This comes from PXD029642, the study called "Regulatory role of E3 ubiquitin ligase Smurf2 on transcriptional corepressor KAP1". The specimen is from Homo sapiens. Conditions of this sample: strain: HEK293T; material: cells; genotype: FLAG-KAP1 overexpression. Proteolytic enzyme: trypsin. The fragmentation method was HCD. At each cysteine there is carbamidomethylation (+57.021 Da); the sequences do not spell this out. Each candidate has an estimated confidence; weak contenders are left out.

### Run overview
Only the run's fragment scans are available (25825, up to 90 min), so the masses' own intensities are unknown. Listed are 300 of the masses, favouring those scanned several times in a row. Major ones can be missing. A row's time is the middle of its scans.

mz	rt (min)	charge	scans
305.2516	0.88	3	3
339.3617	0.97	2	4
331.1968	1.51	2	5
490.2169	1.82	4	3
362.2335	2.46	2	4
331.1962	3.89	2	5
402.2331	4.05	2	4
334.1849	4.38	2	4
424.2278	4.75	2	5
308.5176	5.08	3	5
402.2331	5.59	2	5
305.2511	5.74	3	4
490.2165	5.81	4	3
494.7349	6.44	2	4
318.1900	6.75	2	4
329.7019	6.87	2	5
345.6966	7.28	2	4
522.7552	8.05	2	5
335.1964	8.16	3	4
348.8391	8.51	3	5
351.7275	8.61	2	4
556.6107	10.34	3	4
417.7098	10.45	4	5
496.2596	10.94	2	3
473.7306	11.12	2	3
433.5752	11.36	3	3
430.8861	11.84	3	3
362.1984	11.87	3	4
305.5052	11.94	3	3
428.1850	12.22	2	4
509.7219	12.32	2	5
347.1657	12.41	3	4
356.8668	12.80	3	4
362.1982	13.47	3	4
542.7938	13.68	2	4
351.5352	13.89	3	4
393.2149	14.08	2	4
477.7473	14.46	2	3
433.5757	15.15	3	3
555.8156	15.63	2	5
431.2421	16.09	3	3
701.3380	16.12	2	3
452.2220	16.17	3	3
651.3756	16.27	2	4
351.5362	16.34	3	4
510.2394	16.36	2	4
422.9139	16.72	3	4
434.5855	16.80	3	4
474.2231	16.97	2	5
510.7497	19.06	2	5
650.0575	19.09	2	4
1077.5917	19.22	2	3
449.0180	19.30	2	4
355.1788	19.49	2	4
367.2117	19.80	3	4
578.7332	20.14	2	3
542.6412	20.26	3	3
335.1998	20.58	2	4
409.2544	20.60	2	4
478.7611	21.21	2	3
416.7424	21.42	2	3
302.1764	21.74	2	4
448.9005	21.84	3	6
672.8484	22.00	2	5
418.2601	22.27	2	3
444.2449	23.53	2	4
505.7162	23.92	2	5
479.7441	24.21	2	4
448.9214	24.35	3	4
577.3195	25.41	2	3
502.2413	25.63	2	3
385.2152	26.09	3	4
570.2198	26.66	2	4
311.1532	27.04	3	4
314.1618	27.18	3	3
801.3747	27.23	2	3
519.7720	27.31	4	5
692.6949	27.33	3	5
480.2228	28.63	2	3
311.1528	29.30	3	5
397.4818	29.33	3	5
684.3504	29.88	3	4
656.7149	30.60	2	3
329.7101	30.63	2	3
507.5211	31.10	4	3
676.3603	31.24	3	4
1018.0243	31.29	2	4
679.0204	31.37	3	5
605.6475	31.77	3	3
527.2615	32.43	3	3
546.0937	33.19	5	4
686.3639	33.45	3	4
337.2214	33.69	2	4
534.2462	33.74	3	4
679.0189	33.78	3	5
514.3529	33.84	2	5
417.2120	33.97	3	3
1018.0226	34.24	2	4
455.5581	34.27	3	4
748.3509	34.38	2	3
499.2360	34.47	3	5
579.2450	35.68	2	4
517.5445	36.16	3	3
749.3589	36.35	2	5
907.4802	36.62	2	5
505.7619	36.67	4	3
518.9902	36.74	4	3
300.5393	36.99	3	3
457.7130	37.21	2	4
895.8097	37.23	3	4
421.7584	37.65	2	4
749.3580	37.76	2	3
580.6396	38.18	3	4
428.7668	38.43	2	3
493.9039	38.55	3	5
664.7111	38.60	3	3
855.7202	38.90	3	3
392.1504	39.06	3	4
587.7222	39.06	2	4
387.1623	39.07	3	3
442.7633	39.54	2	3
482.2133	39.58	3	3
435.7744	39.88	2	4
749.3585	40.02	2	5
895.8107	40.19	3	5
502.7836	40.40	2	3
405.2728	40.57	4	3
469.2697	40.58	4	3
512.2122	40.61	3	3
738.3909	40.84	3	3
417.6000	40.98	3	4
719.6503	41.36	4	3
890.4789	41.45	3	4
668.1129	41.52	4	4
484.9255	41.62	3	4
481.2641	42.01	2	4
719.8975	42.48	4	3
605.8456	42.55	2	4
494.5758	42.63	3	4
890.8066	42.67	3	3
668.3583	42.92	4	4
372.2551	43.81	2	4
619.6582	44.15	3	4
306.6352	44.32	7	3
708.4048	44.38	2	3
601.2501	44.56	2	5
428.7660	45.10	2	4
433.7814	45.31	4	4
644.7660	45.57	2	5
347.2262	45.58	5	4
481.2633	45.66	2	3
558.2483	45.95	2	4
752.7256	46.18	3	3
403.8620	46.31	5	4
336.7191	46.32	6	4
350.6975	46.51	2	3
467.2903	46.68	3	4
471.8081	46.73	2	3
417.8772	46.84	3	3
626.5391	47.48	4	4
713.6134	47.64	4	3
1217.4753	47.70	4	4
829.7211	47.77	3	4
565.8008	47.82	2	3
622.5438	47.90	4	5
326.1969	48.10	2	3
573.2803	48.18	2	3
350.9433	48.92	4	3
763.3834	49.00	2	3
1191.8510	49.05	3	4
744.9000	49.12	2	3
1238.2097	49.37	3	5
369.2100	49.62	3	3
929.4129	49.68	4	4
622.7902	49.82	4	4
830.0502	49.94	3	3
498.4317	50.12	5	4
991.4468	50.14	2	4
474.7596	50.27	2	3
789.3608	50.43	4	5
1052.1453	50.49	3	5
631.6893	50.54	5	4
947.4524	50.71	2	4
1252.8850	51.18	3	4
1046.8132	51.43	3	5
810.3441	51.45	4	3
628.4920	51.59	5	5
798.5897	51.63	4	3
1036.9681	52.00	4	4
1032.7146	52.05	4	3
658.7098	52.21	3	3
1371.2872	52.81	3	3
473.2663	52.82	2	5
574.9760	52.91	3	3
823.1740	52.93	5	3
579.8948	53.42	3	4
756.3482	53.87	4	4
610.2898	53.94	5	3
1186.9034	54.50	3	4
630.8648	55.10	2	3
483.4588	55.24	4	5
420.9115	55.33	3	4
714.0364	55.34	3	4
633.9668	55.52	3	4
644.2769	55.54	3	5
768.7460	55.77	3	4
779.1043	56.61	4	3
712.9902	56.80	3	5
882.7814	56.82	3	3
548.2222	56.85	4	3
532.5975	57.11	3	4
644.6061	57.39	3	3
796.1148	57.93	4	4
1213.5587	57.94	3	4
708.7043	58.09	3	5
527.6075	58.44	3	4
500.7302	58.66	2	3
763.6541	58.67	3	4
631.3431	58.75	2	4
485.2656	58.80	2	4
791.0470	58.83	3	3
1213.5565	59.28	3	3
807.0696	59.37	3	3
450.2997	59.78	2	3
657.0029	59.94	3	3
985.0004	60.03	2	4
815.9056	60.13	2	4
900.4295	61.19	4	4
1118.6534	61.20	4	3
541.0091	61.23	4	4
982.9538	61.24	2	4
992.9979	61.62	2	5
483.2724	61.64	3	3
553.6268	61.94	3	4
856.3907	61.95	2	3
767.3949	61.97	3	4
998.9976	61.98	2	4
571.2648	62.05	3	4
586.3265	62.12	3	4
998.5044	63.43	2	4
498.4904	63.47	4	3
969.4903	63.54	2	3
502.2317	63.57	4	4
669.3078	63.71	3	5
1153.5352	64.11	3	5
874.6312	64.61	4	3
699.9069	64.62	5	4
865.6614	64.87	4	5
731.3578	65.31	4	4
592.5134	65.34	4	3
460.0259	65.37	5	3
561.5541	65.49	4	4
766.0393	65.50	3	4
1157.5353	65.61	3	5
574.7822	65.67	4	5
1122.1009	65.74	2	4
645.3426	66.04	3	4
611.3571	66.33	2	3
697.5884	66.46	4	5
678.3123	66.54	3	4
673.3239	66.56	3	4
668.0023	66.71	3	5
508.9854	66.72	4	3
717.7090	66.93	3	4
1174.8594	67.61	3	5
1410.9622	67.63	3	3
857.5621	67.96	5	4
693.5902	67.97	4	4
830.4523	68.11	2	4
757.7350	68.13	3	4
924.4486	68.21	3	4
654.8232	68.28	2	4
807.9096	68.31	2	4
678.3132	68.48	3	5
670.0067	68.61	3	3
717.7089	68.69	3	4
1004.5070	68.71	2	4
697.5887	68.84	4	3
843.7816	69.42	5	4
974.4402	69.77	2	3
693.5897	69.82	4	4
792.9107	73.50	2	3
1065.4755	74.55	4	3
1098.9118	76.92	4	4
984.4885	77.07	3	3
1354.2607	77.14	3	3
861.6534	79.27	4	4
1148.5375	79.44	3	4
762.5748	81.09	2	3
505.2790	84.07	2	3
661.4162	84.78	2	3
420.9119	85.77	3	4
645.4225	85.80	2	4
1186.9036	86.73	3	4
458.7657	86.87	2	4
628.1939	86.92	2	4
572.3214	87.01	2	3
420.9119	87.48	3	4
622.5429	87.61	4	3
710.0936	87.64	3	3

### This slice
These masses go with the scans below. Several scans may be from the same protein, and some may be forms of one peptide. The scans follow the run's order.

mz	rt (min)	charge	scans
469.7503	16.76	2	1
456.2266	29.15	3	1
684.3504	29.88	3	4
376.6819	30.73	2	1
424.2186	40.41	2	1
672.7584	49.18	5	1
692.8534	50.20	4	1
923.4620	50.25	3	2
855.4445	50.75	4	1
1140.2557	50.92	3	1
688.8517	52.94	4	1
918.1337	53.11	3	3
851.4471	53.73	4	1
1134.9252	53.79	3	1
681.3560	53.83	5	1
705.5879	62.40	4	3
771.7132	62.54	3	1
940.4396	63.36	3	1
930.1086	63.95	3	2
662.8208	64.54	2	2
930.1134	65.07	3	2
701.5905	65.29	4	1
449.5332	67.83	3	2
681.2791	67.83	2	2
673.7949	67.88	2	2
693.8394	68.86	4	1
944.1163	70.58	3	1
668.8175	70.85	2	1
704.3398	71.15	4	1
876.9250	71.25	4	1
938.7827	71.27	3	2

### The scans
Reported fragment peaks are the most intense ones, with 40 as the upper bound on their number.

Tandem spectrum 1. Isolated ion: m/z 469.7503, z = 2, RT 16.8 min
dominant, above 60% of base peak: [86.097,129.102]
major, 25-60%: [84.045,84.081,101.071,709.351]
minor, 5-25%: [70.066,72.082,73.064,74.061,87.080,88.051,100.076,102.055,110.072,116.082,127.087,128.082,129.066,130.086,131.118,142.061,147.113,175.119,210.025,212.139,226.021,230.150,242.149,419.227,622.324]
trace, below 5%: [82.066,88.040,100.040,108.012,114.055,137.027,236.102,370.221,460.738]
Leading candidate: TKSAEAFGK
How sure: 99%
From: Transcription intermediary factor 1-beta (TRIM28, Q13263)
Matched peaks: 74.061 [a1], 84.045 [E-H2O immonium], 84.081 [K-NH3 immonium], 102.055 [E immonium], 129.102 [y1-H2O], 130.086 [y1-NH3], 147.113 [y1], 212.139 [b2-H2O], 230.150 [b2], 419.227 [y8^2], 622.324 [y6], 709.351 [y7]

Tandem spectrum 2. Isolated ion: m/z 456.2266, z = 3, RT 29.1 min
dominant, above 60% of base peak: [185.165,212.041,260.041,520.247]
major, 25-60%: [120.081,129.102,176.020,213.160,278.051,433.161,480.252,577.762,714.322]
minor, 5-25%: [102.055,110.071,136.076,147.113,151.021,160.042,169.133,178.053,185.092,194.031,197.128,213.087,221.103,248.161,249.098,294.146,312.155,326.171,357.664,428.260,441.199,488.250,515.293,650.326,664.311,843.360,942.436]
Leading candidate: IVDPVEPHGEM[Oxidation]K
How sure: 98%
From: Transcription intermediary factor 1-beta (TRIM28, Q13263)
Matched peaks: 102.055 [E immonium], 110.071 [H immonium], 129.102 [y1-H2O], 147.113 [y1], 185.165 [a2], 213.160 [b2], 294.146 [y2], 312.155 [VDP internal], 326.171 [PVE internal], 357.664 [y6^2], 441.199 [DPVE internal], 488.250 [y9-CH4SO^2], 520.247 [y9^2], 577.762 [y10^2], 650.326 [y6-CH4SO], 714.322 [y6], 843.360 [y7], 942.436 [y8]

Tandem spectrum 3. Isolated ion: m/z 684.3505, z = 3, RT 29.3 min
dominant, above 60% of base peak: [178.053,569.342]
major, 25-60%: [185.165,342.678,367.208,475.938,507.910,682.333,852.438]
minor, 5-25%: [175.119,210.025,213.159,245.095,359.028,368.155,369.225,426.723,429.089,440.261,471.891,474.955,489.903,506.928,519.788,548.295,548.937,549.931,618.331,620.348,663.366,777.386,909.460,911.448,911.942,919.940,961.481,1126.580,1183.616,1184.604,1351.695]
Leading candidate: IVAERP[Oxidation]GTNSTGPAPM[Oxidation]APPR
How sure: 40%
Not ruled out: none of these (60%)
From: Transcription intermediary factor 1-beta (TRIM28, Q13263), if the peptide is right
Matched peaks: 175.119 [y1], 185.165 [a2], 213.159 [b2], 342.678 [y6^2], 369.225 [y3], 426.723 [y8^2], 440.261 [y4], 569.342 [b5], 620.348 [y6-CH4SO], 852.438 [y8], 909.460 [y9], 919.940 [y18^2]

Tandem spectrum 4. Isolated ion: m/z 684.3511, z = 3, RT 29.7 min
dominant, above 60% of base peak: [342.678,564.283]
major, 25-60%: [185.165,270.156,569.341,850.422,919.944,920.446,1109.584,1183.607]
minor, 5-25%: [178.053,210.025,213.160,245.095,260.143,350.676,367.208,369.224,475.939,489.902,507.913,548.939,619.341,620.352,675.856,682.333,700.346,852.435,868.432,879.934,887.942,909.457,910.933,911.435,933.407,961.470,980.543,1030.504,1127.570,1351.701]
Leading candidate: IVAERPGTNSTGPAP[Oxidation]M[Oxidation]APPR
How sure: 35%
Not ruled out: none of these (65%)
From: Transcription intermediary factor 1-beta (TRIM28, Q13263), if the peptide is right
Matched peaks: 185.165 [a2], 213.160 [b2], 350.676 [y6^2], 369.224 [y3], 569.341 [b5], 700.346 [y6], 868.432 [y8], 887.942 [y18-CH4SO^2], 910.933 [y18-H2O^2], 911.435 [y18-NH3^2], 919.944 [y18^2], 920.446 [y18^2 iso1], 1183.607 [b12], 1351.701 [b14]

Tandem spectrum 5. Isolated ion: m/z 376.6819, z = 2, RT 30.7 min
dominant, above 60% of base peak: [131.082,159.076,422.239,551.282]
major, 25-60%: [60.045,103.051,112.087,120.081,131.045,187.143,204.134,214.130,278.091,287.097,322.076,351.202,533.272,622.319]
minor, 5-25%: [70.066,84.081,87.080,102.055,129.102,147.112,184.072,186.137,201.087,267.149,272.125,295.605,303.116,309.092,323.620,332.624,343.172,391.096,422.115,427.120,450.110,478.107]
Leading candidate: [Carbamyl]-SAEAFGK
How sure: 90%
From: Transcription intermediary factor 1-beta (TRIM28, Q13263)
Matched peaks: 60.045 [S immonium], 84.081 [K-NH3 immonium], 102.055 [E immonium], 103.051 [a1], 120.081 [F immonium], 129.102 [y1-H2O], 131.045 [b1], 147.112 [y1], 184.072 [b2-H2O], 201.087 [AE internal], 204.134 [y2], 272.125 [AEA internal], 351.202 [y3], 422.239 [y4], 533.272 [y5-H2O], 551.282 [y5], 622.319 [y6]

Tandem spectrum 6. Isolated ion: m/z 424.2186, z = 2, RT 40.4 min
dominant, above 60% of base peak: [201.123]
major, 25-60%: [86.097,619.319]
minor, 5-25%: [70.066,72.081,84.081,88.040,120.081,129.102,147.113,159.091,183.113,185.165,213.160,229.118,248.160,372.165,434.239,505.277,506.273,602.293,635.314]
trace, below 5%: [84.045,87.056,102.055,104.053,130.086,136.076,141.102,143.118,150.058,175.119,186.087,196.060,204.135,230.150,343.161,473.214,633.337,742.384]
Leading candidate: DLNAWTK
How sure: 99%
From: Transcription intermediary factor 1-beta (TRIM28, Q13263)
Matched peaks: 84.081 [K-NH3 immonium], 86.097 [L/I immonium], 87.056 [N immonium], 88.040 [a1], 129.102 [y1-H2O], 130.086 [y1-NH3], 147.113 [y1], 159.091 [W immonium], 186.087 [NA internal], 201.123 [a2], 229.118 [b2], 230.150 [y2-H2O], 248.160 [y2], 343.161 [b3], 372.165 [NAW internal], 434.239 [y3], 473.214 [NAWT internal], 505.277 [y4], 602.293 [y5-NH3], 619.319 [y5]

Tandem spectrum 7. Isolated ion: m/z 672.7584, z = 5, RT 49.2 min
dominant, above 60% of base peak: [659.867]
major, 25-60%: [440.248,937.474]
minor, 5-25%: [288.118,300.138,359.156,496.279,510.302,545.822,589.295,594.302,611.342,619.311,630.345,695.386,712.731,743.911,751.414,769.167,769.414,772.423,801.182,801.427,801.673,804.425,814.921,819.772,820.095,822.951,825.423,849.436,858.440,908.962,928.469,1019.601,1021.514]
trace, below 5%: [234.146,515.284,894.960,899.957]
Leading candidate: SAEAFGKIVAERPGTNSTGPAPMAPPRAPGPLSK
How sure: 90%
From: Transcription intermediary factor 1-beta (TRIM28, Q13263)
Matched peaks: 234.146 [y2], 288.118 [b3], 300.138 [APM internal], 359.156 [b4], 440.248 [y13^3], 496.279 [y15^3], 510.302 [y10^2], 515.284 [y16^3], 545.822 [y11^2], 611.342 [y12^2], 630.345 [b12^2], 659.867 [y13^2], 695.386 [y14^2], 743.911 [y15^2], 772.423 [y16^2], 804.425 [b8], 814.921 [b16^2], 822.951 [y17^2], 849.436 [b17-H2O^2], 858.440 [b17^2], 899.957 [b18-H2O^2], 908.962 [b18^2], 928.469 [b19-H2O^2], 937.474 [b19^2], 1019.601 [y10], 1021.514 [b21^2]

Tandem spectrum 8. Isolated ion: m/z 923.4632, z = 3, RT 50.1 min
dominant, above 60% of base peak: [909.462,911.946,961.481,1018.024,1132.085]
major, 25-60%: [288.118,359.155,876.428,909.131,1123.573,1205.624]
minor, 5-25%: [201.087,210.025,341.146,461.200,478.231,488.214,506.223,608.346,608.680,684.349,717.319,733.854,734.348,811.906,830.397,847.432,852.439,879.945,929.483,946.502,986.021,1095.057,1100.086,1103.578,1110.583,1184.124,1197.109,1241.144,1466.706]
Leading candidate: SAEAFGK[Carbamyl]IVAERPGTNSTGPAPM[Oxidation]APPR
How sure: 80%
Not ruled out: none of these (20%)
From: Transcription intermediary factor 1-beta (TRIM28, Q13263), if the peptide is right
Matched peaks: 201.087 [AE internal], 288.118 [b3], 341.146 [b4-H2O], 359.155 [b4], 478.231 [a5], 488.214 [b5-H2O], 506.223 [b5], 684.349 [y6], 717.319 [b7-NH3], 733.854 [y15^2], 734.348 [b7], 811.906 [y16^2], 830.397 [b8-NH3], 847.432 [b8], 852.439 [y8], 876.428 [y17^2], 879.945 [b17^2], 909.462 [y9], 911.946 [y18^2], 929.483 [y19-CH4SO^2], 946.502 [b9], 961.481 [y19^2], 986.021 [y20-CH4SO^2], 1018.024 [y20^2], 1095.057 [y21-NH3^2], 1100.086 [y22-CH4SO^2], 1103.578 [y21^2], 1123.573 [y22-NH3^2], 1132.085 [y22^2], 1197.109 [y23-NH3^2], 1205.624 [y23^2], 1241.144 [y24^2], 1466.706 [y15]

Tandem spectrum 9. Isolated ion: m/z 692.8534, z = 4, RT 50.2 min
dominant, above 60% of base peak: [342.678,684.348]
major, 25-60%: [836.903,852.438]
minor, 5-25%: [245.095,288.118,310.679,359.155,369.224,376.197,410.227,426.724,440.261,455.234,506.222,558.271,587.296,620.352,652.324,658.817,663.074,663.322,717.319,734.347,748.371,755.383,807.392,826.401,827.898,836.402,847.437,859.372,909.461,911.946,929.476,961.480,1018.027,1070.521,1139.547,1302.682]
Leading candidate: SAEAFGK[Carbamyl]IVAERPGTNSTGPAPM[Oxidation]APPR
How sure: 90%
From: Transcription intermediary factor 1-beta (TRIM28, Q13263)
Matched peaks: 245.095 [PM[Oxidation] internal], 288.118 [b3], 310.679 [y6-CH4SO^2], 342.678 [y6^2], 359.155 [b4], 369.224 [y3], 376.197 [FGK[Carbamyl] internal], 426.724 [y8^2], 440.261 [y4], 455.234 [y9^2], 506.222 [b5], 587.296 [y5], 620.352 [y6-CH4SO], 684.348 [y6], 717.319 [b7-NH3], 734.347 [b7], 755.383 [y7], 847.437 [b8], 852.438 [y8], 909.461 [y9], 911.946 [y18^2], 929.476 [b9-NH3], 961.480 [y19^2], 1018.027 [y20^2], 1302.682 [b12]

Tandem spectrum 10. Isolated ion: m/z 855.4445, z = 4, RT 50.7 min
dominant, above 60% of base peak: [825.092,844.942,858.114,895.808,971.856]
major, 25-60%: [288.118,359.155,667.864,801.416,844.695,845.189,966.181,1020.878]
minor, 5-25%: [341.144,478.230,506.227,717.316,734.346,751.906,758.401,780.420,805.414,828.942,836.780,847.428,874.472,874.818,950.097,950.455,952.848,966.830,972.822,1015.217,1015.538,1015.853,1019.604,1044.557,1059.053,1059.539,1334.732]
Leading candidate: SAEAFGK[Carbamyl]IVAERPGTNSTGPAPM[Oxidation]APPRAPGPLSK
How sure: 35%
Not ruled out: none of these (65%)
From: Transcription intermediary factor 1-beta (TRIM28, Q13263), if the peptide is right
Matched peaks: 288.118 [b3], 341.144 [b4-H2O], 359.155 [b4], 478.230 [a5], 506.227 [b5], 667.864 [y13^2], 717.316 [b7-NH3], 734.346 [b7], 751.906 [y15^2], 758.401 [y23^3], 780.420 [y16^2], 801.416 [y24^3], 825.092 [y25^3], 847.428 [b8], 858.114 [y26^3], 874.472 [y18^2], 895.808 [y27^3], 950.455 [b19-NH3^2], 952.848 [y28^3], 971.856 [y29^3], 1019.604 [y10], 1020.878 [y30^3], 1044.557 [y31^3], 1059.053 [y22^2], 1334.732 [y13]

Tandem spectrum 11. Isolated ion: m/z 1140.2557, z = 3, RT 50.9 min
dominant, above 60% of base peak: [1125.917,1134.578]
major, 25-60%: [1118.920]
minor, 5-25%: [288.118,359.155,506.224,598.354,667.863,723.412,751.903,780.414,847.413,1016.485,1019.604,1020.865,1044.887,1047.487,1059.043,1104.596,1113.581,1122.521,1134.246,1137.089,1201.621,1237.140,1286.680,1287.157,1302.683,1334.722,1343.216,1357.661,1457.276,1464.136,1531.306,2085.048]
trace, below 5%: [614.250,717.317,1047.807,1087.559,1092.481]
Leading candidate: SAEAFGK[Carbamyl]IVAERPGTNSTGPAPM[Oxidation]APPRAPGPLSK
How sure: 35%
Not ruled out: none of these (65%)
From: Transcription intermediary factor 1-beta (TRIM28, Q13263), if the peptide is right
Matched peaks: 288.118 [b3], 359.155 [b4], 506.224 [b5], 598.354 [y6], 667.863 [y13^2], 717.317 [b7-NH3], 751.903 [y15^2], 780.414 [y16^2], 1019.604 [y10], 1059.043 [y22^2], 1087.559 [y32^3], 1118.920 [precursor-CH4SO^3], 1134.246 [precursor-H2O^3], 1134.578 [precursor-NH3^3], 1137.089 [y23^2], 1201.621 [y24^2], 1237.140 [y25^2], 1286.680 [y26^2], 1302.683 [b12], 1334.722 [y13], 1343.216 [y27^2], 1457.276 [y29^2], 2085.048 [b21]

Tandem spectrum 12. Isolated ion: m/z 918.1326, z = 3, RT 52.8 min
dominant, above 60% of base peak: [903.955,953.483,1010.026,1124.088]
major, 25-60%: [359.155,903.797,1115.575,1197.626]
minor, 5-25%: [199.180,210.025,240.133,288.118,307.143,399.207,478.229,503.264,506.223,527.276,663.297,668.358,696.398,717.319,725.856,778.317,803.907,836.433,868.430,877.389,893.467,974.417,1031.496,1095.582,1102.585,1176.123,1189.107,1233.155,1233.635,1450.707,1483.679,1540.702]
Against scan 9, this peptide measures about 16.01 Da lighter. The peaks in common include scan 9's b3, b4 and b5. Moved by the same mass, divided by the ion's charge: scan 9's y8 to 836.433, y9 to 893.467, y18^2 to 903.955, y19^2 to 953.483, y20^2 to 1010.026.
Leading candidate: SAEAFGK[Carbamyl]IVAERPGTNSTGPAPMAPPR
How sure: 90%
From: Transcription intermediary factor 1-beta (TRIM28, Q13263)
Matched peaks: 288.118 [b3], 359.155 [b4], 478.229 [a5], 506.223 [b5], 668.358 [y6], 717.319 [b7-NH3], 725.856 [y15^2], 803.907 [y16^2], 836.433 [y8], 868.430 [y17^2], 893.467 [y9], 903.955 [y18^2], 953.483 [y19^2], 1010.026 [y20^2], 1095.582 [y21^2], 1115.575 [y22-NH3^2], 1124.088 [y22^2], 1189.107 [y23-NH3^2], 1197.626 [y23^2], 1233.155 [y24^2], 1450.707 [y15]

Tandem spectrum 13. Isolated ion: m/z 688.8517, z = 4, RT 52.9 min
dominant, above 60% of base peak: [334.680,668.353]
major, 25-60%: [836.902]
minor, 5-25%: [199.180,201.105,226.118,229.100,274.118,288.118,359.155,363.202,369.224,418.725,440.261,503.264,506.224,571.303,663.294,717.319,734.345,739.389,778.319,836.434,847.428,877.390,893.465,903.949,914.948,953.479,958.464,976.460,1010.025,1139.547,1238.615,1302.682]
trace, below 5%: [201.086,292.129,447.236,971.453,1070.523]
Same neutral mass as scan 12, at another charge and at about the same time. Recurring here: scan 12's b3, b4, b5, y6, y9, y18^2, y19^2 and y20^2.
Leading candidate: SAEAFGK[Carbamyl]IVAERPGTNSTGPAPMAPPR
How sure: 90%
From: Transcription intermediary factor 1-beta (TRIM28, Q13263)
Matched peaks: 201.086 [AE internal], 201.105 [PM-CO internal], 226.118 [GPA internal], 229.100 [PM internal], 288.118 [b3], 334.680 [y6^2], 359.155 [b4], 369.224 [y3], 418.725 [y8^2], 440.261 [y4], 447.236 [y9^2], 506.224 [b5], 571.303 [y5], 668.353 [y6], 717.319 [b7-NH3], 734.345 [b7], 739.389 [y7], 847.428 [b8], 893.465 [y9], 903.949 [y18^2], 953.479 [y19^2], 1010.025 [y20^2], 1302.682 [b12]

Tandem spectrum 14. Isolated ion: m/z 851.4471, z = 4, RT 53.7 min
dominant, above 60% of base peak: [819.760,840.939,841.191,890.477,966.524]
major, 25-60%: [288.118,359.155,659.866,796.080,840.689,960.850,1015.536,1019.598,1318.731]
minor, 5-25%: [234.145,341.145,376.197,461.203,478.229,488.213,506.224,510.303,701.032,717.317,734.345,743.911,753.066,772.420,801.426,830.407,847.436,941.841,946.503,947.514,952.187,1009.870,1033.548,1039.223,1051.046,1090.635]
Leading candidate: SAEAFGK[Carbamyl]IVAERPGTNSTGPAPMAPPRAPGPLSK
How sure: 40%
Not ruled out: none of these (60%)
From: Transcription intermediary factor 1-beta (TRIM28, Q13263), if the peptide is right
Matched peaks: 234.145 [y2], 288.118 [b3], 341.145 [b4-H2O], 359.155 [b4], 376.197 [FGK[Carbamyl] internal], 478.229 [a5], 488.213 [b5-H2O], 506.224 [b5], 510.303 [y10^2], 659.866 [y13^2], 701.032 [y22^3], 717.317 [b7-NH3], 734.345 [b7], 743.911 [y15^2], 753.066 [y23^3], 772.420 [y16^2], 796.080 [y24^3], 819.760 [y25^3], 830.407 [b8-NH3], 847.436 [b8], 890.477 [y27^3], 946.503 [b9], 947.514 [y28^3], 966.524 [y29^3], 1015.536 [y30^3], 1019.598 [y10], 1039.223 [y31^3], 1051.046 [y22^2], 1090.635 [y11], 1318.731 [y13]

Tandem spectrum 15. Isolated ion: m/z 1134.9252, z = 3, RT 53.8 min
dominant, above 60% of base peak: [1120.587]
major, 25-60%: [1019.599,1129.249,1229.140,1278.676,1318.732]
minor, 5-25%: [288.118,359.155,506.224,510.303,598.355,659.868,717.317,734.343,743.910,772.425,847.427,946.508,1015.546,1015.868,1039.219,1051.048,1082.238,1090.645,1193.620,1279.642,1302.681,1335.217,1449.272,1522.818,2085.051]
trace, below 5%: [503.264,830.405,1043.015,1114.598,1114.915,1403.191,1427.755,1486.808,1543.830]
Leading candidate: SAEAFGK[Carbamyl]IVAERPGTNSTGPAPMAPPRAPGPLSK
How sure: 40%
Not ruled out: none of these (60%)
From: Transcription intermediary factor 1-beta (TRIM28, Q13263), if the peptide is right
Matched peaks: 288.118 [b3], 359.155 [b4], 506.224 [b5], 510.303 [y10^2], 598.355 [y6], 659.868 [y13^2], 717.317 [b7-NH3], 734.343 [b7], 743.910 [y15^2], 772.425 [y16^2], 830.405 [b8-NH3], 847.427 [b8], 946.508 [b9], 1019.599 [y10], 1039.219 [y31^3], 1043.015 [b21^2], 1051.048 [y22^2], 1082.238 [y32^3], 1090.645 [y11], 1120.587 [y23-NH3^2], 1129.249 [precursor-NH3^3], 1193.620 [y24^2], 1229.140 [y25^2], 1278.676 [y26^2], 1302.681 [b12], 1318.732 [y13], 1335.217 [y27^2], 1403.191 [b28^2], 1449.272 [y29^2], 1486.808 [y15], 1522.818 [y30^2], 1543.830 [y16], 2085.051 [b21]

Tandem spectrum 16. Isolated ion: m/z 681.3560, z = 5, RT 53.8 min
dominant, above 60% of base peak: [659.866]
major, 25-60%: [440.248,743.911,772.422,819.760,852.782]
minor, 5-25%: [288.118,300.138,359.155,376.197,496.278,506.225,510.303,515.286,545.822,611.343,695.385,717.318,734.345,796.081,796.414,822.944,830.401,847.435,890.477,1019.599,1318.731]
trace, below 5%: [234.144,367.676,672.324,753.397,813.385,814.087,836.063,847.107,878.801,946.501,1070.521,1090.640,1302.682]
Relative to scan 7, the neutral mass is about 42.99 Da heavier. Shared peaks include scan 7's y13^2, y13^3, y14^2, y15^2, y15^3, y16^2, y16^3 and y17^2.
Leading candidate: SAEAFGK[Carbamyl]IVAERPGTNSTGPAPMAPPRAPGPLSK
How sure: 90%
From: Transcription intermediary factor 1-beta (TRIM28, Q13263)
Matched peaks: 234.144 [y2], 288.118 [b3], 300.138 [APM internal], 359.155 [b4], 367.676 [b7^2], 376.197 [FGK[Carbamyl] internal], 440.248 [y13^3], 496.278 [y15^3], 506.225 [b5], 510.303 [y10^2], 515.286 [y16^3], 545.822 [y11^2], 611.343 [y12^2], 659.866 [y13^2], 695.385 [y14^2], 717.318 [b7-NH3], 734.345 [b7], 743.911 [y15^2], 772.422 [y16^2], 796.081 [y24^3], 796.414 [y24^3 iso1], 819.760 [y25^3], 822.944 [y17^2], 830.401 [b8-NH3], 847.435 [b8], 852.782 [y26^3], 890.477 [y27^3], 946.501 [b9], 1019.599 [y10], 1090.640 [y11], 1302.682 [b12], 1318.731 [y13]

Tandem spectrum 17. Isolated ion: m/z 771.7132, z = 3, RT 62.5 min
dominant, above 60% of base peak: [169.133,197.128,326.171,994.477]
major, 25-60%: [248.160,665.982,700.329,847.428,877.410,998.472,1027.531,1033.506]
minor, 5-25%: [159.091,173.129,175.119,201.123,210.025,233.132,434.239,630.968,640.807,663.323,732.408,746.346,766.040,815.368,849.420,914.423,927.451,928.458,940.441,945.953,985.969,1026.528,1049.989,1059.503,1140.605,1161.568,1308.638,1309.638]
Leading candidate: PVEPHGEMKFQWDLNAWTK
How sure: 99%
From: Transcription intermediary factor 1-beta (TRIM28, Q13263)
Matched peaks: 159.091 [W immonium], 169.133 [a2], 197.128 [b2], 248.160 [y2], 326.171 [b3], 434.239 [y3], 640.807 [b11^2], 663.323 [y16^3], 732.408 [y6], 746.346 [b7], 766.040 [precursor-NH3^3], 847.428 [y7], 940.441 [b16^2], 945.953 [y15^2], 985.969 [y16-NH3^2], 994.477 [y16^2], 1033.506 [y8], 1049.989 [y17-H2O^2], 1161.568 [y9], 1308.638 [y10], 1309.638 [y10 iso1]

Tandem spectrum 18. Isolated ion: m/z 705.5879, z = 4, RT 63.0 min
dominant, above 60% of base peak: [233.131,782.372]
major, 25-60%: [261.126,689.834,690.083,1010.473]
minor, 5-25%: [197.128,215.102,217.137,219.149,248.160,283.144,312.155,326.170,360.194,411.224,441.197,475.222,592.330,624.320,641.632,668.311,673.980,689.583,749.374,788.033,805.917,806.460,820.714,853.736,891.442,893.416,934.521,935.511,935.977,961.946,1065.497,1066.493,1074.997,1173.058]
Leading candidate: M[Oxidation]IVDPVEPHGEMKFQWDLNAW[Dioxidation]TK
How sure: 20%
Not ruled out: M[Oxidation]IVDPVEPHGEMKFQW[Dioxidation]DLNAWTK (20%); none of these (60%)
From: Transcription intermediary factor 1-beta (TRIM28, Q13263), if the peptide is right
Matched peaks (best match): 197.128 [b2-CH4SO], 215.102 [VD internal], 233.131 [a2], 248.160 [y2], 261.126 [b2], 312.155 [VDP internal], 326.170 [PVE internal], 360.194 [b3], 411.224 [b4-CH4SO], 441.197 [DPVE internal], 475.222 [b4], 641.632 [y15^3], 673.980 [y16^3], 689.583 [precursor-CH4SO^4], 689.834 [precursor-CH4SO^4 iso1], 690.083 [precursor-CH4SO^4 iso2], 782.372 [y19^3], 820.714 [y20^3], 853.736 [y21^3], 893.416 [y14^2], 961.946 [y15^2], 1010.473 [y16^2], 1065.497 [y8], 1066.493 [y8 iso1], 1074.997 [y17^2], 1173.058 [y19^2]

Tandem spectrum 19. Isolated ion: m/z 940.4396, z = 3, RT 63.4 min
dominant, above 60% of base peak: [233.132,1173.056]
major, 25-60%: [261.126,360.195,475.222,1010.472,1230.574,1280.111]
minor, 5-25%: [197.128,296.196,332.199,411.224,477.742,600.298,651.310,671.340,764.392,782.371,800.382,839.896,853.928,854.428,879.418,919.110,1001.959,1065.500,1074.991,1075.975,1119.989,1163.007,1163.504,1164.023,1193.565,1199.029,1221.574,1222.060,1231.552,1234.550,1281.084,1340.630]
Leading candidate: M[Oxidation]IVDPVEPHGEMKFQWDLNAW[Dioxidation]TK
How sure: 85%
Not ruled out: none of these (15%)
From: Transcription intermediary factor 1-beta (TRIM28, Q13263)
Matched peaks: 197.128 [b2-CH4SO], 233.132 [a2], 261.126 [b2], 296.196 [b3-CH4SO], 332.199 [a3], 360.195 [b3], 411.224 [b4-CH4SO], 475.222 [b4], 651.310 [y5], 671.340 [b6], 764.392 [y6], 782.371 [b7-H2O], 800.382 [b7], 879.418 [y7], 919.110 [precursor-CH4SO^3], 1001.959 [y16-NH3^2], 1010.472 [y16^2], 1065.500 [y8], 1074.991 [y17^2], 1173.056 [y19^2], 1193.565 [y9], 1221.574 [y20-H2O^2], 1222.060 [y20-NH3^2], 1230.574 [y20^2], 1280.111 [y21^2], 1340.630 [y10]

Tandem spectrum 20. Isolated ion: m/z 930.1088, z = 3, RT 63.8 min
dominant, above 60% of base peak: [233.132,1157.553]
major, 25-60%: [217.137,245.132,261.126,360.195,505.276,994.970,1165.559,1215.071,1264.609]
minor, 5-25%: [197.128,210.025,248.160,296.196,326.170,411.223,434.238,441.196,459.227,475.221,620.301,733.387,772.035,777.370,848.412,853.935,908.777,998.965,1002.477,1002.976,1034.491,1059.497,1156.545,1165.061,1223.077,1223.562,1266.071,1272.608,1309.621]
Against scan 19, the neutral mass is about 30.99 Da lighter. Shared peaks include that scan's b2, b3 and b4. Shifted by that mass, divided by the ion's charge: that scan's y6 to 733.387, y7 to 848.412, y10 to 1309.621, y16^2 to 994.970, y17^2 to 1059.497.
Leading candidate: M[Oxidation]IVDPVEPHGEMKFQWDLN[Deamidated]AWTK
How sure: 99%
From: Transcription intermediary factor 1-beta (TRIM28, Q13263)
Matched peaks: 197.128 [b2-CH4SO], 233.132 [a2], 248.160 [y2], 261.126 [b2], 296.196 [b3-CH4SO], 326.170 [PVE internal], 360.195 [b3], 411.223 [b4-CH4SO], 434.238 [y3], 441.196 [DPVE internal], 475.221 [b4], 505.276 [y4], 620.301 [y5], 733.387 [y6], 848.412 [y7], 908.777 [precursor-CH4SO^3], 994.970 [y16^2], 1034.491 [b9], 1059.497 [y17^2], 1157.553 [y19^2], 1215.071 [y20^2], 1264.609 [y21^2], 1309.621 [y10]

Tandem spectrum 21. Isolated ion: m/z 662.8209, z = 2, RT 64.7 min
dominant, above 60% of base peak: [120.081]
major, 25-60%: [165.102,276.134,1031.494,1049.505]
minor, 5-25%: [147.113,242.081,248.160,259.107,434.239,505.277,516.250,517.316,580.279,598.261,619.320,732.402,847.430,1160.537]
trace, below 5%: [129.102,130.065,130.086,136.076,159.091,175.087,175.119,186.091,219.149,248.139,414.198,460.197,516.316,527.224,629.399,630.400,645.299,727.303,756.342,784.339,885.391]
Relative to scan 6, the neutral mass is about 477.20 Da heavier. Recurring here: that scan's y1, y2, y3, y4 and y5.
Leading candidate: FQW[Oxidation]DLNAWTK
How sure: 90%
From: Transcription intermediary factor 1-beta (TRIM28, Q13263)
Matched peaks: 120.081 [F immonium], 129.102 [y1-H2O], 130.086 [y1-NH3], 147.113 [y1], 159.091 [W immonium], 248.139 [a2], 248.160 [y2], 259.107 [b2-NH3], 276.134 [b2], 414.198 [DLNA internal], 434.239 [y3], 460.197 [b3-H2O], 505.277 [y4], 516.250 [y8-H2O^2], 580.279 [y9-H2O^2], 619.320 [y5], 732.402 [y6], 847.430 [y7], 1031.494 [y8-H2O], 1049.505 [y8]

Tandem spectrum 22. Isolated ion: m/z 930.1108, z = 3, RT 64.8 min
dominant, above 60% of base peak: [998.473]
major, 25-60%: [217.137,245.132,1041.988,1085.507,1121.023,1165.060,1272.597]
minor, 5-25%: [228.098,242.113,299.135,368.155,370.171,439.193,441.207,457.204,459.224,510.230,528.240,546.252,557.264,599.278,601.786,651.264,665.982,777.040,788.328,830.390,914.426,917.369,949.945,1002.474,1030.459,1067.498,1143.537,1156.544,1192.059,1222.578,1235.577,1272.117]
Leading candidate: unassigned

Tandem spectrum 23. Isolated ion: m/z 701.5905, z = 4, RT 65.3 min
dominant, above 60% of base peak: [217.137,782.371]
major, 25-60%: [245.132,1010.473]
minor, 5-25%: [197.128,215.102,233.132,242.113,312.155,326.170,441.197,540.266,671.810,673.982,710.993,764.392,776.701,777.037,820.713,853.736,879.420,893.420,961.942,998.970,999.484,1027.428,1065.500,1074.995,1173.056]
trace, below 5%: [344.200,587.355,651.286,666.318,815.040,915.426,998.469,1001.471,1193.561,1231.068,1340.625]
Against scan 19, this peptide measures about 15.96 Da lighter. Recurring here: that scan's y6, y7, y8, y9, y10, y16^2, y17^2 and y19^2.
Leading candidate: MIVDPVEPHGEMKFQWDLNAW[Dioxidation]TK
How sure: 85%
Not ruled out: none of these (15%)
From: Transcription intermediary factor 1-beta (TRIM28, Q13263)
Matched peaks: 197.128 [PV internal], 215.102 [VD internal], 217.137 [a2], 245.132 [b2], 312.155 [VDP internal], 326.170 [PVE internal], 344.200 [b3], 441.197 [DPVE internal], 673.982 [y16^3], 764.392 [y6], 782.371 [y19^3], 820.713 [y20^3], 853.736 [y21^3], 879.420 [y7], 893.420 [y14^2], 961.942 [y15^2], 1001.471 [y16-H2O^2], 1010.473 [y16^2], 1065.500 [y8], 1074.995 [y17^2], 1173.056 [y19^2], 1193.561 [y9], 1340.625 [y10]

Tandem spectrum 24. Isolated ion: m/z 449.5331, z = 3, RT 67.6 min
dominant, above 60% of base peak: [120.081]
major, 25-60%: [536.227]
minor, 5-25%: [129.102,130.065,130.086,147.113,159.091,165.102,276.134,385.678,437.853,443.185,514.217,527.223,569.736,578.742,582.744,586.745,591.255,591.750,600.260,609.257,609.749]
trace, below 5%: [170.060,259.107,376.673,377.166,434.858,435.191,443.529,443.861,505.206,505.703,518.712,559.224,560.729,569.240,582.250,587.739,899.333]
Leading candidate: FQWDLNAWTK and a calcium ion in place of two protons (+37.947 Da), position not fixed by the fragments
How sure: 40%
Not ruled out: none of these (60%)
From: Transcription intermediary factor 1-beta (TRIM28, Q13263), if the peptide is right
Matched peaks: 120.081 [F immonium], 129.102 [y1-H2O], 130.086 [y1-NH3], 147.113 [y1], 159.091 [W immonium], 259.107 [b2-NH3], 276.134 [b2], 443.529 [precursor-H2O^3], 443.861 [precursor-NH3^3], 527.223 [y8-H2O^2], 536.227 [y8^2], 591.255 [y9-H2O^2], 591.750 [y9-NH3^2], 600.260 [y9^2]

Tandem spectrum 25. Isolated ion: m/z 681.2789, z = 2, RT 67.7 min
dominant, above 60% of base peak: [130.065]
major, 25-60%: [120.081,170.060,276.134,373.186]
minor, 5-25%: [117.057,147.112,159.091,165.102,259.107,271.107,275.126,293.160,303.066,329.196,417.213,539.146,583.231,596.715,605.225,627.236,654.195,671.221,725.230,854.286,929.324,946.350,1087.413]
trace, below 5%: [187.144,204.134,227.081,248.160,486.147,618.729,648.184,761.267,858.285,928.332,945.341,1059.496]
Leading candidate: FQWDLNAWTK, carrying an iron(III) ion in place of three protons (+52.911 Da) at an undetermined site
How sure: 40%
Not ruled out: none of these (60%)
From: Transcription intermediary factor 1-beta (TRIM28, Q13263), if the peptide is right
Matched peaks: 120.081 [F immonium], 147.112 [y1], 159.091 [W immonium], 248.160 [y2], 259.107 [b2-NH3], 276.134 [b2], 417.213 [y3-NH3], 725.230 [b5-H2O], 928.332 [b7]

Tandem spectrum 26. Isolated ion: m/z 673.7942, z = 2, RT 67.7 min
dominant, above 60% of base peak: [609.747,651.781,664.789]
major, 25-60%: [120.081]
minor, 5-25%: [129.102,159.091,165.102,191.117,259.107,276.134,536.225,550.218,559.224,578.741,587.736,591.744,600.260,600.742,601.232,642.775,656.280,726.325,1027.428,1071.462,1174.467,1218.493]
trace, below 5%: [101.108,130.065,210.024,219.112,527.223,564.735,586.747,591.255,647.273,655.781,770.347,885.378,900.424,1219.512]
Leading candidate: FQWDLNAWTK and a calcium ion in place of two protons (+37.947 Da), position not fixed by the fragments
How sure: 40%
Not ruled out: none of these (60%)
From: Transcription intermediary factor 1-beta (TRIM28, Q13263), if the peptide is right
Matched peaks: 101.108 [K immonium], 120.081 [F immonium], 129.102 [y1-H2O], 159.091 [W immonium], 259.107 [b2-NH3], 276.134 [b2], 527.223 [y8-H2O^2], 536.225 [y8^2], 591.255 [y9-H2O^2], 591.744 [y9-NH3^2], 600.260 [y9^2], 664.789 [precursor-H2O^2], 885.378 [y7], 1071.462 [y8]

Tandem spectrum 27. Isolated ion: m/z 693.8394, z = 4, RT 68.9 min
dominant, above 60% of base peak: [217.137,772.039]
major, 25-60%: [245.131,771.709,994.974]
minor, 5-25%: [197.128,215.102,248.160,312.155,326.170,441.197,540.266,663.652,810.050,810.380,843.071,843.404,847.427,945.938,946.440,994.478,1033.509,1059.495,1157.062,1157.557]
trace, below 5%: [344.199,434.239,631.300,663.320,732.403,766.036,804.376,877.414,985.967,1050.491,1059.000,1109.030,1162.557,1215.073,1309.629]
Against scan 20, the neutral mass is about 15.98 Da lighter. Shared peaks include scan 20's y2, y3, y10, y16^2, y17^2, y19^2 and y20^2.
Leading candidate: MIVDPVEPHGEMKFQ[Deamidated]WDLNAWTK
How sure: 75%
Not ruled out: MIVDPVEPHGEMKFQWDLNAWTK as its M+1 isotope (15%)
From: Transcription intermediary factor 1-beta (TRIM28, Q13263)
Matched peaks (best match): 197.128 [PV internal], 215.102 [VD internal], 217.137 [a2], 245.131 [b2], 248.160 [y2], 312.155 [VDP internal], 326.170 [PVE internal], 344.199 [b3], 434.239 [y3], 441.197 [DPVE internal], 631.300 [y15^3], 663.652 [y16^3], 732.403 [y6], 772.039 [y19^3], 810.380 [y20^3], 843.404 [y21^3], 847.427 [y7], 946.440 [y15^2], 985.967 [y16-H2O^2], 994.974 [y16^2], 1033.509 [y8], 1050.491 [y17-H2O^2], 1059.495 [y17^2], 1109.030 [y18^2], 1157.557 [y19^2], 1162.557 [y9], 1215.073 [y20^2], 1309.629 [y10]

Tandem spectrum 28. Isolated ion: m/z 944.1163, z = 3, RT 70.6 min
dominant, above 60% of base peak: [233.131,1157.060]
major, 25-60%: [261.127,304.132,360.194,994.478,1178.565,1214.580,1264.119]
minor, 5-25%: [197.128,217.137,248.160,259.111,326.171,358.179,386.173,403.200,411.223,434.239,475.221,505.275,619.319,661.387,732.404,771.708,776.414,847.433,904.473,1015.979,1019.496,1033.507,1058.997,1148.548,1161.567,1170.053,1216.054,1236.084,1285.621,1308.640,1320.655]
Leading candidate: [Carbamyl]-M[Oxidation]IVDPVEPHGEMKFQWDLNAWTK
How sure: 20%
Not ruled out: M[Oxidation]IVDPVEPHGEMK[Carbamyl]FQWDLNAWTK (20%); none of these (60%)
From: Transcription intermediary factor 1-beta (TRIM28, Q13263), if the peptide is right
Matched peaks (best match): 197.128 [PV internal], 248.160 [y2], 304.132 [b2], 326.171 [PVE internal], 403.200 [b3], 411.223 [VDPV internal], 434.239 [y3], 505.275 [y4], 619.319 [y5], 732.404 [y6], 847.433 [y7], 994.478 [y16^2], 1033.507 [y8], 1058.997 [y17^2], 1148.548 [y19-NH3^2], 1157.060 [y19^2], 1161.567 [y9], 1214.580 [y20^2], 1264.119 [y21^2], 1308.640 [y10], 1320.655 [y22^2]

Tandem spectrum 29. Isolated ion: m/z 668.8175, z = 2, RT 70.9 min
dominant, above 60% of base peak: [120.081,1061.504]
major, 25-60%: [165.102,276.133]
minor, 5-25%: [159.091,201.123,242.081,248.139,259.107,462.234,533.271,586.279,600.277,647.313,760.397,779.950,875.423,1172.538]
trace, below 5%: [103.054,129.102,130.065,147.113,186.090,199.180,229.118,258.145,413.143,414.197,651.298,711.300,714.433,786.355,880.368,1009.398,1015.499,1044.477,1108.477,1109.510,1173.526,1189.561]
Leading candidate: FQWDLNAWT[Formyl]K
How sure: 90%
From: Transcription intermediary factor 1-beta (TRIM28, Q13263)
Matched peaks: 120.081 [F immonium], 129.102 [y1-H2O], 147.113 [y1], 159.091 [W immonium], 201.123 [DL-CO internal], 229.118 [DL internal], 248.139 [a2], 258.145 [y2-H2O], 259.107 [b2-NH3], 276.133 [b2], 414.197 [DLNA internal], 462.234 [y3], 533.271 [y4], 586.279 [y9-H2O^2], 647.313 [y5], 760.397 [y6], 786.355 [b6-H2O], 875.423 [y7], 1189.561 [y9]

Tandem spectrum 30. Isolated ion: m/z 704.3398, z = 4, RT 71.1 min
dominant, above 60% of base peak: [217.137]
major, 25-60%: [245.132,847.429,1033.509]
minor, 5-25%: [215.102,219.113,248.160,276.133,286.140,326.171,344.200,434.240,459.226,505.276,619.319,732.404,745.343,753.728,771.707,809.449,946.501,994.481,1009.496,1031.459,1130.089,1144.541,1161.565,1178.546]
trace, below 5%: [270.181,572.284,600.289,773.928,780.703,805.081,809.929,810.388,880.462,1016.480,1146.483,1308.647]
Against scan 17, the neutral mass is about 501.21 Da heavier. Recurring here: that scan's y2, y3, y6, y7, y8, y9 and y10.
Leading candidate: MIVDPVEPHGEMK[Carbamyl]FQWDLNAWTK
How sure: 70%
Not ruled out: none of these (30%)
From: Transcription intermediary factor 1-beta (TRIM28, Q13263), if the peptide is right
Matched peaks: 215.102 [VD internal], 217.137 [a2], 245.132 [b2], 248.160 [y2], 276.133 [FQ internal], 326.171 [PVE internal], 344.200 [b3], 434.240 [y3], 459.226 [b4], 505.276 [y4], 572.284 [y9-H2O^2], 619.319 [y5], 732.404 [y6], 745.343 [b13-NH3^2], 847.429 [y7], 1016.480 [y8-NH3], 1033.509 [y8], 1144.541 [y9-NH3], 1161.565 [y9], 1308.647 [y10]

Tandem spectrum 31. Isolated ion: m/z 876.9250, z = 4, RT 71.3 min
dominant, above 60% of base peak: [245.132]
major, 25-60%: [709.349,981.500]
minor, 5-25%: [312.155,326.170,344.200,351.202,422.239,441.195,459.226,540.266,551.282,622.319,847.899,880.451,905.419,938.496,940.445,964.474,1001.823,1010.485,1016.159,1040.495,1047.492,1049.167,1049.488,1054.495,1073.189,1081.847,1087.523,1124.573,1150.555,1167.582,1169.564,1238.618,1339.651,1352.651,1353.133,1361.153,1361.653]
Leading candidate: MIVDPVEPHGEMKFQWDLNAWTK[Carbamyl]SAEAFGK
How sure: 40%
Not ruled out: none of these (60%)
From: Transcription intermediary factor 1-beta (TRIM28, Q13263), if the peptide is right
Matched peaks: 245.132 [b2], 312.155 [VDP internal], 326.170 [PVE internal], 344.200 [b3], 351.202 [y3], 422.239 [y4], 441.195 [DPVE internal], 459.226 [b4], 551.282 [y5], 622.319 [y6], 709.349 [y7], 880.451 [y8], 964.474 [y9-NH3], 981.500 [y9], 1016.159 [y26^3], 1054.495 [y27^3], 1087.523 [y28^3], 1150.555 [y10-NH3], 1167.582 [y10], 1169.564 [b20^2], 1238.618 [y11], 1352.651 [y12], 1361.153 [y23^2], 1361.653 [y23^2 iso1]

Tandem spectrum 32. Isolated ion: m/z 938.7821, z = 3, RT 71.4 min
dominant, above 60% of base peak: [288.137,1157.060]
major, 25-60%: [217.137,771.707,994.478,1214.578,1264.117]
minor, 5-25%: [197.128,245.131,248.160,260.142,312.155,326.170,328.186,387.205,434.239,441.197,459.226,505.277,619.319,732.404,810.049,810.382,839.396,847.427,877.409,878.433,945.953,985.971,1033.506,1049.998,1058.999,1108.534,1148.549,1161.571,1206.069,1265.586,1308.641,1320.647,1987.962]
Compared with scan 17, this peptide measures about 501.21 Da heavier. Shared peaks include scan 17's y3, y6, y7, y8, y9, y10, y15^2 and y16^2.
Leading candidate: [Carbamyl]-MIVDPVEPHGEMKFQWDLNAWTK
How sure: 85%
Not ruled out: none of these (15%)
From: Transcription intermediary factor 1-beta (TRIM28, Q13263)
Matched peaks: 197.128 [PV internal], 248.160 [y2], 260.142 [a2], 288.137 [b2], 312.155 [VDP internal], 326.170 [PVE internal], 328.186 [IVD internal], 387.205 [b3], 434.239 [y3], 441.197 [DPVE internal], 505.277 [y4], 619.319 [y5], 732.404 [y6], 810.049 [y20^3], 810.382 [y20^3 iso1], 847.427 [y7], 945.953 [y15^2], 985.971 [y16-NH3^2], 994.478 [y16^2], 1033.506 [y8], 1049.998 [y17-H2O^2], 1058.999 [y17^2], 1108.534 [y18^2], 1148.549 [y19-NH3^2], 1157.060 [y19^2], 1161.571 [y9], 1206.069 [y20-NH3^2], 1214.578 [y20^2], 1264.117 [y21^2], 1308.641 [y10], 1320.647 [y22^2], 1987.962 [y16]

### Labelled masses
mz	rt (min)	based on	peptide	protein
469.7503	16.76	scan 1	TKSAEAFGK	TRIM28
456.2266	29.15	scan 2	IVDPVEPHGEM[Oxidation]K	TRIM28
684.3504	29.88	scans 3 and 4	IVAERP[Oxidation]GTNSTGPAPM[Oxidation]APPR (only a guess)	TRIM28, if the peptide is right
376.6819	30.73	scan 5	[Carbamyl]-SAEAFGK	TRIM28
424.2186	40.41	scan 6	DLNAWTK	TRIM28
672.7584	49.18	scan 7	SAEAFGKIVAERPGTNSTGPAPMAPPRAPGPLSK	TRIM28
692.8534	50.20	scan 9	SAEAFGK[Carbamyl]IVAERPGTNSTGPAPM[Oxidation]APPR	TRIM28
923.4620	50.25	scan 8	SAEAFGK[Carbamyl]IVAERPGTNSTGPAPM[Oxidation]APPR (uncertain)	TRIM28, if the peptide is right
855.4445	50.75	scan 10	SAEAFGK[Carbamyl]IVAERPGTNSTGPAPM[Oxidation]APPRAPGPLSK (only a guess)	TRIM28, if the peptide is right
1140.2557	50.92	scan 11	SAEAFGK[Carbamyl]IVAERPGTNSTGPAPM[Oxidation]APPRAPGPLSK (only a guess)	TRIM28, if the peptide is right
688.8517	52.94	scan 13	SAEAFGK[Carbamyl]IVAERPGTNSTGPAPMAPPR	TRIM28
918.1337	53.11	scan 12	SAEAFGK[Carbamyl]IVAERPGTNSTGPAPMAPPR	TRIM28
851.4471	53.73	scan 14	SAEAFGK[Carbamyl]IVAERPGTNSTGPAPMAPPRAPGPLSK (only a guess)	TRIM28, if the peptide is right
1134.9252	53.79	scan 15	SAEAFGK[Carbamyl]IVAERPGTNSTGPAPMAPPRAPGPLSK (only a guess)	TRIM28, if the peptide is right
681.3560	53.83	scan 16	SAEAFGK[Carbamyl]IVAERPGTNSTGPAPMAPPRAPGPLSK	TRIM28
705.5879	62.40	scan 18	M[Oxidation]IVDPVEPHGEMKFQWDLNAW[Dioxidation]TK (only a guess)	TRIM28, if the peptide is right
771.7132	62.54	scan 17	PVEPHGEMKFQWDLNAWTK	TRIM28
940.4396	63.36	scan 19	M[Oxidation]IVDPVEPHGEMKFQWDLNAW[Dioxidation]TK	TRIM28
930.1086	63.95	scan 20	M[Oxidation]IVDPVEPHGEMKFQWDLN[Deamidated]AWTK	TRIM28
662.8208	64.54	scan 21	FQW[Oxidation]DLNAWTK	TRIM28
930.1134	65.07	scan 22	unknown	-
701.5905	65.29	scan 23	MIVDPVEPHGEMKFQWDLNAW[Dioxidation]TK	TRIM28
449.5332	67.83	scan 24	FQWDLNAWTK with a calcium ion in place of two protons (+37.947 Da); the site is not settled (only a guess)	TRIM28, if the peptide is right
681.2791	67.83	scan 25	FQWDLNAWTK and an iron(III) ion in place of three protons (+52.911 Da), position not fixed by the fragments (only a guess)	TRIM28, if the peptide is right
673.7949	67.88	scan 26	FQWDLNAWTK with a calcium ion in place of two protons (+37.947 Da) (unlocalised) (only a guess)	TRIM28, if the peptide is right
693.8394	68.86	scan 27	MIVDPVEPHGEMKFQ[Deamidated]WDLNAWTK (uncertain)	TRIM28
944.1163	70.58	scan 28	[Carbamyl]-M[Oxidation]IVDPVEPHGEMKFQWDLNAWTK (only a guess)	TRIM28, if the peptide is right
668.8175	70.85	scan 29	FQWDLNAWT[Formyl]K	TRIM28
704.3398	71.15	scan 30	MIVDPVEPHGEMK[Carbamyl]FQWDLNAWTK (uncertain)	TRIM28, if the peptide is right
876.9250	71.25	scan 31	MIVDPVEPHGEMKFQWDLNAWTK[Carbamyl]SAEAFGK (only a guess)	TRIM28, if the peptide is right
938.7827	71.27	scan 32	[Carbamyl]-MIVDPVEPHGEMKFQWDLNAWTK	TRIM28

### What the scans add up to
- Scans 1, 2, 5, 6, 7, 9, 12, 13, 16, 17, 19, 20, 21, 23, 27, 29 and 32: 9 peptides of Transcription intermediary factor 1-beta (TRIM28, Q13263). These scans cover residues 378-434 of its 835 residues. Scans 3, 4, 8, 10, 11, 14, 15, 18, 24, 25, 26, 28, 30 and 31 may belong here too.